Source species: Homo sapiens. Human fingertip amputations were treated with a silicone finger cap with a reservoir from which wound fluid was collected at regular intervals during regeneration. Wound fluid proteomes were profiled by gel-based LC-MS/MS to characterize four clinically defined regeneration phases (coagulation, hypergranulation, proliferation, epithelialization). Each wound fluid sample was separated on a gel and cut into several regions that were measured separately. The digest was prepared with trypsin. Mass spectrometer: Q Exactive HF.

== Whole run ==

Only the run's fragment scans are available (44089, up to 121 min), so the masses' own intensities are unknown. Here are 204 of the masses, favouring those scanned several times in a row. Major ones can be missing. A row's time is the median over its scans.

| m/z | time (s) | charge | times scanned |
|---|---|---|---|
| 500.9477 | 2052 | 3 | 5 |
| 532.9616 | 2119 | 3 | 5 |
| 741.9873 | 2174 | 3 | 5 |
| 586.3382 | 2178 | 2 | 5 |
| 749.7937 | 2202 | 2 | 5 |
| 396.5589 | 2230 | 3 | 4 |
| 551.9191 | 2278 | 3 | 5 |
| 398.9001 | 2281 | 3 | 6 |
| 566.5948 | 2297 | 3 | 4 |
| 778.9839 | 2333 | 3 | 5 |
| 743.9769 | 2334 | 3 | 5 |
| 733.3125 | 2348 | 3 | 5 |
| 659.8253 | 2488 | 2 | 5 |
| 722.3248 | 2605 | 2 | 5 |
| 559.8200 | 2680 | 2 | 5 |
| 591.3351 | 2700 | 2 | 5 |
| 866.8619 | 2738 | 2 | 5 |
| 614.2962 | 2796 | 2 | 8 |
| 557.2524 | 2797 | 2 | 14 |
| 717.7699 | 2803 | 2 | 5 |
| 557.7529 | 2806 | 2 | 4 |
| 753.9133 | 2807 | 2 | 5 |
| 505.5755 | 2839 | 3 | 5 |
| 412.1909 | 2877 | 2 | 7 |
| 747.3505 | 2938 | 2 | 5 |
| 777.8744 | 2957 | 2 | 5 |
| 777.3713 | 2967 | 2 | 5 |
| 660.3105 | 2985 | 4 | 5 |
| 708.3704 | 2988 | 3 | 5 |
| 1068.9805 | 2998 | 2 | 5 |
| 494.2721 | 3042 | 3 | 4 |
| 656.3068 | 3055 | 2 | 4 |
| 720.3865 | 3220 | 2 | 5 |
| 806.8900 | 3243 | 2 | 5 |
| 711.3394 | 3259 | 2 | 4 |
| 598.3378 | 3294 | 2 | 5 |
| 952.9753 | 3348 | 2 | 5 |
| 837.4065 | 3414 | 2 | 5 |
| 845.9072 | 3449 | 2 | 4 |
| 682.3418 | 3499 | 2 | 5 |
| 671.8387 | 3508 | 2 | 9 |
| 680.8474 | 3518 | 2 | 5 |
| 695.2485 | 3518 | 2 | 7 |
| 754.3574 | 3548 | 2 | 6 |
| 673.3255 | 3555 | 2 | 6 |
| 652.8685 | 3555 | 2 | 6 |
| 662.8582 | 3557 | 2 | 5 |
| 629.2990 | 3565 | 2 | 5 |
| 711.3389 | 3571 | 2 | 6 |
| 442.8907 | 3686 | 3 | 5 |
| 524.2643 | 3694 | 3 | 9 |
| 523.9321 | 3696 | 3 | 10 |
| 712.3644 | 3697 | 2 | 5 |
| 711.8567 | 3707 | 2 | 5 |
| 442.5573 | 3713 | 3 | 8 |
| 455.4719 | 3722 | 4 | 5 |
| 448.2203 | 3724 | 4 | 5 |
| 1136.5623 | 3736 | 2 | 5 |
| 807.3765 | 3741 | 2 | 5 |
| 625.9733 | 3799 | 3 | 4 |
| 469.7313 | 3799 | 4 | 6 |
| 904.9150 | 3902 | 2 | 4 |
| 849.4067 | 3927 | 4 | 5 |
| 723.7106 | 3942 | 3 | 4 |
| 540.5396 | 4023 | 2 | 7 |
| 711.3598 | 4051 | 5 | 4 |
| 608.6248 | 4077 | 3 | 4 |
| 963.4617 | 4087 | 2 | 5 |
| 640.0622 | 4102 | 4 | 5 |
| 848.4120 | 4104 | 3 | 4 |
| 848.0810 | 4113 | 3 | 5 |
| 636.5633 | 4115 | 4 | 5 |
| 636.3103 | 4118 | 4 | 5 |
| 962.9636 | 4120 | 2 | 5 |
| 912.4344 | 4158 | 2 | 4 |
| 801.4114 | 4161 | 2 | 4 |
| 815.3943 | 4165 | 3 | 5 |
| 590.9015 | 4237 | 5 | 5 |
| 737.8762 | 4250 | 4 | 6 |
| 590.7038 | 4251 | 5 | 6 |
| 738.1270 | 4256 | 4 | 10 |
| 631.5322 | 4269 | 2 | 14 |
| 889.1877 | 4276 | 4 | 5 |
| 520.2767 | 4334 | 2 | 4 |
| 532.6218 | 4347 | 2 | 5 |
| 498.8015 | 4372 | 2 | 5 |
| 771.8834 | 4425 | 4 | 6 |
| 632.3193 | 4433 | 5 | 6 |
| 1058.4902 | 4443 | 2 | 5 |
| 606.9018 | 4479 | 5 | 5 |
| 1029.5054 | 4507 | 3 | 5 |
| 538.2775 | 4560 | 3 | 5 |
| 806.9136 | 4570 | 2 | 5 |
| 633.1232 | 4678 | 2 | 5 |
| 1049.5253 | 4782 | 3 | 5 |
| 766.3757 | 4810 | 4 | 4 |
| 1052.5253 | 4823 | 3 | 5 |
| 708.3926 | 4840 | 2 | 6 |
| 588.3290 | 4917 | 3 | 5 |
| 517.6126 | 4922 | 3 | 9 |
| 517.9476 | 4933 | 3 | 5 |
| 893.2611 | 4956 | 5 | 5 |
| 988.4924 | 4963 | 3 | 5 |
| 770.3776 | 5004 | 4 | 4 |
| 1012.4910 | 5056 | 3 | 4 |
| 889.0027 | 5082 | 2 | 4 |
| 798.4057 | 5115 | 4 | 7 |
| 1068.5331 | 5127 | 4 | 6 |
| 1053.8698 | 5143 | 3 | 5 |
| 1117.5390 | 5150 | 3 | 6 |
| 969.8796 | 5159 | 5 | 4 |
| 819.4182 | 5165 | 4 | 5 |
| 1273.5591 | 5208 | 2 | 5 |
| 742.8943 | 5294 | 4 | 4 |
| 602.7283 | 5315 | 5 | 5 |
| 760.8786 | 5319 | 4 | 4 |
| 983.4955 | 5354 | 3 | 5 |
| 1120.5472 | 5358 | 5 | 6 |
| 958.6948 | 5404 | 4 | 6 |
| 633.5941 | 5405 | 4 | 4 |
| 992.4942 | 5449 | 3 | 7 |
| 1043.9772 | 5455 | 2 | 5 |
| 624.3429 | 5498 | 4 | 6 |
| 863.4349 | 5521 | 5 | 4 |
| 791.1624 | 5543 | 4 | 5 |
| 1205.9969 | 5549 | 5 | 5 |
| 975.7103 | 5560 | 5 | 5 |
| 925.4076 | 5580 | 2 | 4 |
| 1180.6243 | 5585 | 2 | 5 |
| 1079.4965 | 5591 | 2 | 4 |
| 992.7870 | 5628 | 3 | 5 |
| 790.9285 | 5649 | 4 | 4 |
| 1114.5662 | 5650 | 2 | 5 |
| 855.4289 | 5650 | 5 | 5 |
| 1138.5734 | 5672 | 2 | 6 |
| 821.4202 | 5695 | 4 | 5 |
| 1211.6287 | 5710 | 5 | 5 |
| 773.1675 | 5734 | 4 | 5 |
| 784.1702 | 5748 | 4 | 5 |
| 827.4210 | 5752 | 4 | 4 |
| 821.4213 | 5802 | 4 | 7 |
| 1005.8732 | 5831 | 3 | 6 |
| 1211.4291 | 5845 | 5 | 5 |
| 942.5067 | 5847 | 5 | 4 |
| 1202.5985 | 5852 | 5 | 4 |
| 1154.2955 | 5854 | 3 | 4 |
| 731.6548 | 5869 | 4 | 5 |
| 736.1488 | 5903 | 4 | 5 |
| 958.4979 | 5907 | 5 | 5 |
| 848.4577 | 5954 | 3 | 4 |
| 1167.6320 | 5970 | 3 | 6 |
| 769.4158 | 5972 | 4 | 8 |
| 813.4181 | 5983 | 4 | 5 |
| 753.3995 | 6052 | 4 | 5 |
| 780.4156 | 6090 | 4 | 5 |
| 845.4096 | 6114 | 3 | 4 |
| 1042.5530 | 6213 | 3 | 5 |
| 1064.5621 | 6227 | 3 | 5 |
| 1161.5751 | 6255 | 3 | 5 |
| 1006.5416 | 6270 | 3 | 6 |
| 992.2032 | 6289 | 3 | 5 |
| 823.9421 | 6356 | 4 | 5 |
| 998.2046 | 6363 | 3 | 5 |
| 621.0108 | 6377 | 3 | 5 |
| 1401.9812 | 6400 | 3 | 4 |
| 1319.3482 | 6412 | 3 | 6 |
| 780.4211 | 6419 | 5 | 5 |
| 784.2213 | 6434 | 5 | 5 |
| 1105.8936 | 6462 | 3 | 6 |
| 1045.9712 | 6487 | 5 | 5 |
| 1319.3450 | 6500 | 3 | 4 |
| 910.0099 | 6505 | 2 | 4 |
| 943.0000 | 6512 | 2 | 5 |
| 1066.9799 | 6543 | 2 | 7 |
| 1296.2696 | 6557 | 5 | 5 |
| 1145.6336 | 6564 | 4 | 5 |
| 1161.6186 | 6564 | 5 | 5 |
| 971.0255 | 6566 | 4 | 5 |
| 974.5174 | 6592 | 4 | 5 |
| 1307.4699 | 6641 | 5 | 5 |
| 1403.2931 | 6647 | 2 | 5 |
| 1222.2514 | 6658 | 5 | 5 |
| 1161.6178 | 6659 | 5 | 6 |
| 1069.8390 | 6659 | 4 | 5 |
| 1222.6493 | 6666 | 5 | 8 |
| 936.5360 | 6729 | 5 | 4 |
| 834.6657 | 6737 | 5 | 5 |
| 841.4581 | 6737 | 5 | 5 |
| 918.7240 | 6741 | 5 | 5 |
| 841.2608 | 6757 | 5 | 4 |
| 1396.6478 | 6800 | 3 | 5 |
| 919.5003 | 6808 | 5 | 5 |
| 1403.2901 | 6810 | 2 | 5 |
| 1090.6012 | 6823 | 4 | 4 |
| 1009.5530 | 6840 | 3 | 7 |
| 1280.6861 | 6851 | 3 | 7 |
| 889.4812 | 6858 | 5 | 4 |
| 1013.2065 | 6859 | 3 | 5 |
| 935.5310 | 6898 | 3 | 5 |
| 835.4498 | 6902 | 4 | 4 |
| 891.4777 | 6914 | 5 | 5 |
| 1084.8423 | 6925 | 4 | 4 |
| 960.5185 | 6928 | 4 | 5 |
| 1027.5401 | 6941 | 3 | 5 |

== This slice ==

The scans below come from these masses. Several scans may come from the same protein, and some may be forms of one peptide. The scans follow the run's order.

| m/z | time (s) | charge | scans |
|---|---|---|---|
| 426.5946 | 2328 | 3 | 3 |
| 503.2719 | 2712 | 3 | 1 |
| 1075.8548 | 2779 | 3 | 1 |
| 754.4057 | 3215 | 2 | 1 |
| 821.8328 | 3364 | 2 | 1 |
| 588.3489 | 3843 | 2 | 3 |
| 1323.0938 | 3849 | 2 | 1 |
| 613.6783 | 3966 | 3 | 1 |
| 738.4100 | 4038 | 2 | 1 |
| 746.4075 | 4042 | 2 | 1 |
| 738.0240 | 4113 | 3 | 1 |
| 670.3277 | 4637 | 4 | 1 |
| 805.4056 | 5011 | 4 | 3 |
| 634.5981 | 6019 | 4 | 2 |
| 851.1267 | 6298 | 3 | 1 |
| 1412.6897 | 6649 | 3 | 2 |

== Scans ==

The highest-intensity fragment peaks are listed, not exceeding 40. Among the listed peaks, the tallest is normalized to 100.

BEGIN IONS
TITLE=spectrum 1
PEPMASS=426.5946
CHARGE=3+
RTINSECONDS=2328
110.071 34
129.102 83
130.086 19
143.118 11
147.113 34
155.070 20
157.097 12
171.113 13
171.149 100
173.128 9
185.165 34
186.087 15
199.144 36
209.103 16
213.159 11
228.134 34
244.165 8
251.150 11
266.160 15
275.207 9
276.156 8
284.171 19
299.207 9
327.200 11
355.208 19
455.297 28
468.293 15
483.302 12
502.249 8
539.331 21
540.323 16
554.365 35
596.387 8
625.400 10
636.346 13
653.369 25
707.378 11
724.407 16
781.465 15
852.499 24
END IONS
Explained peaks: imm(H) (110.071); y1-H2O (129.102); y1-NH3 (130.086); y1 (147.113); internal VAG (228.134); y2-H2O (266.160); y2 (284.171); internal VVAG (327.200); y3 (355.208); b5 (455.297); y4 (468.293); y5 (539.331); b6 (554.365); b7 (625.400); y6-NH3 (636.346); y6 (653.369); y7-NH3 (707.378); y7 (724.407)
Likeliest peptide: KVVAGVANALAHK
Conf.: almost certain, 99%

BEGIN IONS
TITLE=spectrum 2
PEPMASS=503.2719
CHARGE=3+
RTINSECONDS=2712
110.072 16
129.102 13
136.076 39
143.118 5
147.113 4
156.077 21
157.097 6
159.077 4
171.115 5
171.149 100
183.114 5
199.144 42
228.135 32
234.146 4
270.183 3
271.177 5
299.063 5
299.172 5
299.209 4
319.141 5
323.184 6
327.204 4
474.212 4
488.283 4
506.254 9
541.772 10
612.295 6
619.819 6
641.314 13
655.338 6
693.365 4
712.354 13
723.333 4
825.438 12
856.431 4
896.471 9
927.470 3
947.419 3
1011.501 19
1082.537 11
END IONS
Explained peaks: imm(H) (110.072); internal GV-CO (129.102); imm(Y) (136.076); internal VA-CO (143.118); y1 (156.077); internal GV (157.097); internal VA (171.115); a2 (171.149); b2 (199.144); internal VAG (228.135); b3 (270.183); internal NAL (299.172); a4 (299.209); y2 (319.141); b4 (327.204); y8^2+ (506.254); y9^2+ (541.772); y11^2+ (619.819); y12^2+ (655.338); y8 (1011.501); y9 (1082.537)
Likeliest peptide: VVAGVANALAHK[Carboxymethyl]YH
Conf.: more likely than not, 70%
Runners-up: another sequence or form, less likely, 30%

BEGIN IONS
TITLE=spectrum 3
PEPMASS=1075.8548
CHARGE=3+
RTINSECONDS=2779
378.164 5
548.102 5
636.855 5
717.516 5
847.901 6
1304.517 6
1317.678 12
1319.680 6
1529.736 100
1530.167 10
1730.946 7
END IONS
Explained peaks: b15^2+ (847.901); y13 (1529.736)
Likeliest peptide: KINAHNNGNHTFKM[Oxidation]ALNQFSDMSFAEIK isolated at M+2
Conf.: less likely, 30%
Runners-up: KINAHNNGNHTFKMALNQFSDM[Oxidation]SFAEIK isolated at M+2, less likely, 20%; another sequence or form, about even, 50%

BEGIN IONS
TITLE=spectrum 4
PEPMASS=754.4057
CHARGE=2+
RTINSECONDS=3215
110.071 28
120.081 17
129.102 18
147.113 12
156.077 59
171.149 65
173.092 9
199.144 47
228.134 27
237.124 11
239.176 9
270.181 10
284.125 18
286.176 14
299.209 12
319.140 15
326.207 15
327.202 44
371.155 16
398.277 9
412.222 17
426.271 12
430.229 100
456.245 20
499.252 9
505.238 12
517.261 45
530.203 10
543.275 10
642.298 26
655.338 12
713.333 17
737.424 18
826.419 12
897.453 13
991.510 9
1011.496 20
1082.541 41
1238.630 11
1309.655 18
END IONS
Explained peaks: imm(H) (110.071); y1 (156.077); a2 (171.149); b2 (199.144); internal VAG (228.134); b3 (270.181); a4 (299.209); y2 (319.140); b4 (327.202); a5 (398.277); b5 (426.271); y3 (505.238); y4 (642.298); y12^2+ (655.338); y5 (713.333); y6 (826.419); y7 (897.453); y8 (1011.496); y9 (1082.541); y11 (1238.630); y12 (1309.655)
Likeliest peptide: VVAGVANALAHK[Carboxymethyl]YH
Conf.: more likely than not, 75%
Runners-up: another sequence or form, less likely, 25%

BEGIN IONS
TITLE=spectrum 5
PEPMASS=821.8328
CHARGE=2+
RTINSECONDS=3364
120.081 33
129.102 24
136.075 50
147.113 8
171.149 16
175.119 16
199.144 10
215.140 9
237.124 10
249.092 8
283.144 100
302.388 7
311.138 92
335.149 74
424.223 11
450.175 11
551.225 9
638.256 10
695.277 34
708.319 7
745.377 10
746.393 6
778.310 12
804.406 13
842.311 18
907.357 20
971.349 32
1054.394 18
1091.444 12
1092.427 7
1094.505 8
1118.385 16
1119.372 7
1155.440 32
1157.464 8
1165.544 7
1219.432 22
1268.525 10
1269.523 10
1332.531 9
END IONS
Explained peaks: imm(F) (120.081); imm(Y) (136.075); y1 (175.119); internal LT (215.140); internal TM[Oxidation] (249.092); a2 (283.144); b2 (311.138); y2 (335.149); b3 (424.223); y3 (450.175); y4 (551.225); y5 (638.256); y6 (695.277); y7-CH4SO (778.310); y7 (842.311); y8-CH4SO (907.357); y8 (971.349); y9-CH4SO (1054.394); b9 (1092.427); y9 (1118.385); y10-CH4SO (1155.440); y10 (1219.432); y11-CH4SO (1268.525); y11-CH4SO isotope (1269.523); y11 (1332.531)
Likeliest peptide: YFLTM[Oxidation]EM[Oxidation]GSTDC[Carbamidomethyl]R
Conf.: almost certain, 99%

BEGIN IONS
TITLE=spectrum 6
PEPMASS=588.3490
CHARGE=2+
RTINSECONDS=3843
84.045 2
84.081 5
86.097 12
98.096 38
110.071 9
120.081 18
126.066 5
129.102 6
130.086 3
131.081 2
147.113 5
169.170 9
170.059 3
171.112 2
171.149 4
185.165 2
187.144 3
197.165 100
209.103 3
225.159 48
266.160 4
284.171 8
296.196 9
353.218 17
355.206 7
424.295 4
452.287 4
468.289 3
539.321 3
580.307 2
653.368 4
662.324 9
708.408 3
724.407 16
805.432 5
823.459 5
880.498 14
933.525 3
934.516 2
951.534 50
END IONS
Relative to scan 1, the neutral mass is about 102.08 Da lighter. The peaks in common include scan 1's y1, y2, y3, y4, y6 and y7. Shifted by that mass: that scan's b5 to 353.218 (b4 here), b6 to 452.287 (b5 here).
Explained peaks: imm(K-NH3) (84.081); imm(L/I) (86.097); a1 (98.096); imm(H) (110.071); y1-H2O (129.102); y1-NH3 (130.086); y1 (147.113); internal VA (171.112); a2 (197.165); internal AH (209.103); b2 (225.159); y2-H2O (266.160); y2 (284.171); b3 (296.196); b4 (353.218); y3 (355.206); b5 (452.287); y4 (468.289); y6 (653.368); b8 (708.408); y7 (724.407); y9 (880.498); y10-NH3 (934.516); y10 (951.534)
Likeliest peptide: [Delta:H(2)C(2)]-VVAGVANALAHK
Conf.: more likely than not, 75%
Runners-up: another sequence or form, less likely, 25%

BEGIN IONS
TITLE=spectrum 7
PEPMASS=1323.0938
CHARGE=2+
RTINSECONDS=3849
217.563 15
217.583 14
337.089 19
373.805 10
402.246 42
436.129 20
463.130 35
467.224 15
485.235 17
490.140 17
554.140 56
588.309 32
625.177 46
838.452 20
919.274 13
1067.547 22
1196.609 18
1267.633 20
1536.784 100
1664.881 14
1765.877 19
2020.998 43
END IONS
Explained peaks: b2 (337.089); y3 (402.246); internal M[Oxidation]C[Carbamidomethyl]GA (436.129); internal PSATQ (485.235); b4-CH4SO (490.140); b4 (554.140); y5 (588.309); b5 (625.177); y7 (838.452); y10 (1196.609); y11 (1267.633); y14 (1536.784); y16 (1765.877); y19 (2020.998)
Likeliest peptide: [Acetyl]-M[Oxidation]M[Oxidation]C[Carbamidomethyl]GAPSATQPATAETQHIADQVR
Conf.: highly likely, 90%

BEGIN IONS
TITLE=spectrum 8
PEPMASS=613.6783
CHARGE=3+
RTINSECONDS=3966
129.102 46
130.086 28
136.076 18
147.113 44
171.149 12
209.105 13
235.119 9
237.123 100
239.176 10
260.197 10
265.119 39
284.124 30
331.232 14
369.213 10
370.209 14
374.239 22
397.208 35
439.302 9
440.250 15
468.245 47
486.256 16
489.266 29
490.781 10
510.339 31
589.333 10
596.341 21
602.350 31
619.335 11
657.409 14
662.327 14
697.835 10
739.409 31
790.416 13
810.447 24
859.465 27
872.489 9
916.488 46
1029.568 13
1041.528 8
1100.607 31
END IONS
Explained peaks: y1-H2O (129.102); y1-NH3 (130.086); y1 (147.113); y2 (260.197); y6^2+ (370.209); y8^2+ (490.781); y5 (602.350); b11^2+ (619.335); y6 (739.409); b14^2+ (790.416); b8 (859.465); b10 (1100.607)
Likeliest peptide: [Carbamyl]-TAAIKAM[Oxidation]LQLHERGLK
Conf.: less likely, 35%
Runners-up: SSISVILTVEAVEHQVK, less likely, 25%; another sequence or form, about even, 40%

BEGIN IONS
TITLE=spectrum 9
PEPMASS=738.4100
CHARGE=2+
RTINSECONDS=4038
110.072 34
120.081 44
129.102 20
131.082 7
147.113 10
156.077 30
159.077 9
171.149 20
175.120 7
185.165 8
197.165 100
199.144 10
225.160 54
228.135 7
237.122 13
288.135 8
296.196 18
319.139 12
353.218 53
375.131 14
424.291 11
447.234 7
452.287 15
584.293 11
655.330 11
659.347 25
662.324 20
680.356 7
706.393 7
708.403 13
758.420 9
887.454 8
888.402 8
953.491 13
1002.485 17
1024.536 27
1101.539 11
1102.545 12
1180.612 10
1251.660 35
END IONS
Explained peaks: imm(H) (110.072); y1 (156.077); a2 (197.165); b2 (225.160); internal VAG (228.135); b3 (296.196); y2 (319.139); b4 (353.218); a5 (424.291); y3 (447.234); b5 (452.287); y4 (584.293); y5 (655.330); b8 (708.403); y8 (953.491); y9 (1024.536); y11 (1180.612); y12 (1251.660)
Likeliest peptide: [Delta:H(2)C(2)]-VVAGVANALAHKYH
Conf.: highly likely, 85%
Runners-up: another sequence or form, less likely, 15%

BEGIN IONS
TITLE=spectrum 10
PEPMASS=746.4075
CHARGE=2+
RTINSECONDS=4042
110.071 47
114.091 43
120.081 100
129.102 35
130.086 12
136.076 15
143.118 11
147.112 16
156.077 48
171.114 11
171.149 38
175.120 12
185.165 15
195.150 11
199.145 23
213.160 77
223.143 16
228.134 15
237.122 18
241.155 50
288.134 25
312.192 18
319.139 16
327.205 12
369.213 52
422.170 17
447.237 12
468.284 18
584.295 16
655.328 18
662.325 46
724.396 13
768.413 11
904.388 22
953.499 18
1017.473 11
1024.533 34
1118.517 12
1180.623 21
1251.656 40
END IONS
Against scan 9, this peptide measures about 16.00 Da heavier. Shared peaks include scan 9's y2, y3, y4, y5, y8, y9, y11 and y12. Shifted by that mass: that scan's b2 to 241.155, b3 to 312.192, b4 to 369.213, b5 to 468.284, b8 to 724.396.
Explained peaks: imm(H) (110.071); a1 (114.091); imm(Y) (136.076); internal VA-CO (143.118); y1 (156.077); internal VA (171.114); a2 (213.160); b2-H2O (223.143); internal VAG (228.134); b2 (241.155); b3 (312.192); y2 (319.139); internal VAGV (327.205); b4 (369.213); y3 (447.237); b5 (468.284); y4 (584.295); y5 (655.328); b8 (724.396); y6 (768.413); y8 (953.499); y9 (1024.533); y11 (1180.623); y12 (1251.656)
Likeliest peptide: [Acetyl]-VVAGVANALAHKYH
Conf.: highly likely, 85%
Runners-up: another sequence or form, less likely, 15%

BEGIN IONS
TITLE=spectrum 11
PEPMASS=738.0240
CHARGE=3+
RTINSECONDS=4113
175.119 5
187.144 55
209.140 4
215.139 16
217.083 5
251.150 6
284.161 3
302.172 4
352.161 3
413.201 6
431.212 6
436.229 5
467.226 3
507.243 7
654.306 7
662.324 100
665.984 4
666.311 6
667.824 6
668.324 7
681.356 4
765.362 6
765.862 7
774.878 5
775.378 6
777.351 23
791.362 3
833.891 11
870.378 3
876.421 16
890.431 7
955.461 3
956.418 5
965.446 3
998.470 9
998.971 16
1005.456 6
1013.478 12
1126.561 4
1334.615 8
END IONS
Explained peaks: none
Likeliest peptide: no reliable match

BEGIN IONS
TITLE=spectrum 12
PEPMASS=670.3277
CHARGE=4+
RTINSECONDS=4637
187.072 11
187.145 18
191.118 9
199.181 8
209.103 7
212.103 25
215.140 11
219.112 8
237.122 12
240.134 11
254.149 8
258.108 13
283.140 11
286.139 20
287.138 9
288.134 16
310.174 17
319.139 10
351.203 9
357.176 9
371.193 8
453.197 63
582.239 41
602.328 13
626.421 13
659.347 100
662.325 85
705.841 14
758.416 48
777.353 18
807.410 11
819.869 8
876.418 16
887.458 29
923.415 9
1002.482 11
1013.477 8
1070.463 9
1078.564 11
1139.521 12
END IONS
Explained peaks: none
Likeliest peptide: not identified

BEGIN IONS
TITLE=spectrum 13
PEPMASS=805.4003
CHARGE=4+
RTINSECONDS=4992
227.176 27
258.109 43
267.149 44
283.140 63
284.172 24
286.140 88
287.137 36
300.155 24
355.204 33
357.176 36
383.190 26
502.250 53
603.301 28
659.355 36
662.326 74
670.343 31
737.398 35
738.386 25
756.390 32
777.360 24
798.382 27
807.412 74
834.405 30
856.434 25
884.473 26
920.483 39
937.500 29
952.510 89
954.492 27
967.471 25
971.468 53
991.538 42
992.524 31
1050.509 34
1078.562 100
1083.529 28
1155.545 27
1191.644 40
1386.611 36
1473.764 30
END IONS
Explained peaks: none
Likeliest peptide: unidentified

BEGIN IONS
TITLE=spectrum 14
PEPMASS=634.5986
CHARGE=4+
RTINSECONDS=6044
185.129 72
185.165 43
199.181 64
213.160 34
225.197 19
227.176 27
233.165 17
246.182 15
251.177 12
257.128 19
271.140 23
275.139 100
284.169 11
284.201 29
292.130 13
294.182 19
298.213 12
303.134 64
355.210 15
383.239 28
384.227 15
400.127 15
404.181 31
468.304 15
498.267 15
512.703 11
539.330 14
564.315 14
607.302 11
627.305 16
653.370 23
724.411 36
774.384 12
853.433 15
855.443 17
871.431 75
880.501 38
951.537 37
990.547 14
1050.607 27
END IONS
Explained peaks: internal QAA (271.140); a2 (275.139); y2 (284.169); internal PPV (294.182); b2 (303.134); y3 (355.210); b3 (404.181); y5 (539.330); internal PPVQAA (564.315); y6 (653.370); y7 (724.411); y9 (880.501); y10 (951.537); y11 (1050.607)
Likeliest peptide: [Delta:H(2)C(2)]-EFTPPVQAAYQKVVAGVANALAHK
Conf.: about even, 40%
Runners-up: another sequence or form, about even, 60%

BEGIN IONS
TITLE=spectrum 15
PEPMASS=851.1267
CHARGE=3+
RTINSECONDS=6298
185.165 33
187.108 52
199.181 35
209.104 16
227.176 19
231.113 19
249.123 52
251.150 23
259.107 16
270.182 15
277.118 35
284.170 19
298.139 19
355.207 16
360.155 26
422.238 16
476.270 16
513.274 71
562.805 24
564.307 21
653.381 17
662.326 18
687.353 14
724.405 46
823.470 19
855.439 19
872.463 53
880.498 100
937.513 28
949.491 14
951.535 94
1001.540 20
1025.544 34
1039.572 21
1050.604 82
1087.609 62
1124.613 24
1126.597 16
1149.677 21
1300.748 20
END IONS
Explained peaks: internal AH (209.104); a2 (249.123); b2-H2O (259.107); internal K[Acetyl]V (270.182); b2 (277.118); y2 (284.170); y3 (355.207); b3-H2O (360.155); internal PPVQ (422.238); y10^2+ (476.270); y6 (653.381); y7 (724.405); y8 (823.470); y9 (880.498); y10 (951.535); y11 (1050.604); y21^2+ (1087.609); y12 (1149.677)
Likeliest peptide: EFTPPVQAAYQK[Acetyl]VVAGVANALAHK
Conf.: less likely, 35%
Runners-up: another sequence or form, more likely than not, 65%

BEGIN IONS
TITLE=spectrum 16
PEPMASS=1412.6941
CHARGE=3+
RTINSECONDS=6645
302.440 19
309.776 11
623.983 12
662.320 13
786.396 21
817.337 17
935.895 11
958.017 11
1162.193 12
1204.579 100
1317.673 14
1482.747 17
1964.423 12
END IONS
Explained peaks: y7 (786.396); y11 (1204.579); y12 (1317.673)
Likeliest peptide: EFGTNWPVYM[Oxidation]TKPDGTYIVMTVQELLPSSFGPEDLQK isolated at M+2
Conf.: less likely, 25%
Runners-up: EFGTNWPVYMTKPDGTYIVM[Oxidation]TVQELLPSSFGPEDLQK isolated at M+2, less likely, 25%; EFGTNW[Oxidation]PVYMTKPDGTYIVMTVQELLPSSFGPEDLQK isolated at M+2, less likely, 5%; another sequence or form, about even, 45%

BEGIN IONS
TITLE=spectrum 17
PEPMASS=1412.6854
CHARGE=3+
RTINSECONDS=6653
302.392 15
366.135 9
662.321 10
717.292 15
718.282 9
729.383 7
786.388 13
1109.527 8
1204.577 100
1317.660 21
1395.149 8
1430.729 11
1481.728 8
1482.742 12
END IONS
Explained peaks: b6-H2O (717.292); b6-NH3 (718.282); y6 (729.383); y7 (786.388); y11 (1204.577); y12 (1317.660); y13 (1430.729)
Likeliest peptide: EFGTNWPVYM[Oxidation]TKPDGTYIVMTVQELLPSSFGPEDLQK isolated at M+2
Conf.: less likely, 25%
Runners-up: EFGTNWPVYMTKPDGTYIVM[Oxidation]TVQELLPSSFGPEDLQK isolated at M+2, less likely, 25%; another sequence or form, about even, 50%

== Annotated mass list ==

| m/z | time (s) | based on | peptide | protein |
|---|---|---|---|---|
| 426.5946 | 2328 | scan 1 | KVVAGVANALAHK | HBB (or a close relative) |
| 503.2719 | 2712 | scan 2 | VVAGVANALAHK[Carboxymethyl]YH (uncertain) | HBB (or a close relative), if the peptide is right |
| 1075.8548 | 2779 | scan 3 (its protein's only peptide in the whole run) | KINAHNNGNHTFKM[Oxidation]ALNQFSDMSFAEIK isolated at M+2 (only a guess) | CTSH, if the peptide is right (rests on one peptide) |
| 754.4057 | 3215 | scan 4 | VVAGVANALAHK[Carboxymethyl]YH (uncertain) | HBB (or a close relative), if the peptide is right |
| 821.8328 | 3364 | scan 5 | YFLTM[Oxidation]EM[Oxidation]GSTDC[Carbamidomethyl]R | CST6 |
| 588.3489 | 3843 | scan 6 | [Delta:H(2)C(2)]-VVAGVANALAHK (uncertain) | HBB (or a close relative), if the peptide is right |
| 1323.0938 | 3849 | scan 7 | [Acetyl]-M[Oxidation]M[Oxidation]C[Carbamidomethyl]GAPSATQPATAETQHIADQVR | CSTB |
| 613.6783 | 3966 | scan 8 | [Carbamyl]-TAAIKAM[Oxidation]LQLHERGLK (only a guess) | INTS4, if the peptide is right |
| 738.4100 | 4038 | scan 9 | [Delta:H(2)C(2)]-VVAGVANALAHKYH | HBB (or a close relative) |
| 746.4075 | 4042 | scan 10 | [Acetyl]-VVAGVANALAHKYH | HBB (or a close relative) |
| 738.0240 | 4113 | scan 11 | unassigned | - |
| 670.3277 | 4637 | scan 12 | unassigned | - |
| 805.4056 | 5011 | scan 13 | unassigned | - |
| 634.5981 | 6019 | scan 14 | [Delta:H(2)C(2)]-EFTPPVQAAYQKVVAGVANALAHK (only a guess) | HBB (or a close relative), if the peptide is right |
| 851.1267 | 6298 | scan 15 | EFTPPVQAAYQK[Acetyl]VVAGVANALAHK (only a guess) | HBB (or a close relative), if the peptide is right |
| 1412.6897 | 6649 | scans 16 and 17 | EFGTNWPVYM[Oxidation]TKPDGTYIVMTVQELLPSSFGPEDLQK isolated at M+2 (only a guess) | CDA, if the peptide is right |

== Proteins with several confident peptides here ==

- Scans 1, 9 and 10: 2 peptides of Hemoglobin subunit beta (HBB, P68871). These scans cover residues 133-147 of its 147 residues. Each could also come from a close relative. Scans 2, 4, 6, 14 and 15 may belong here too.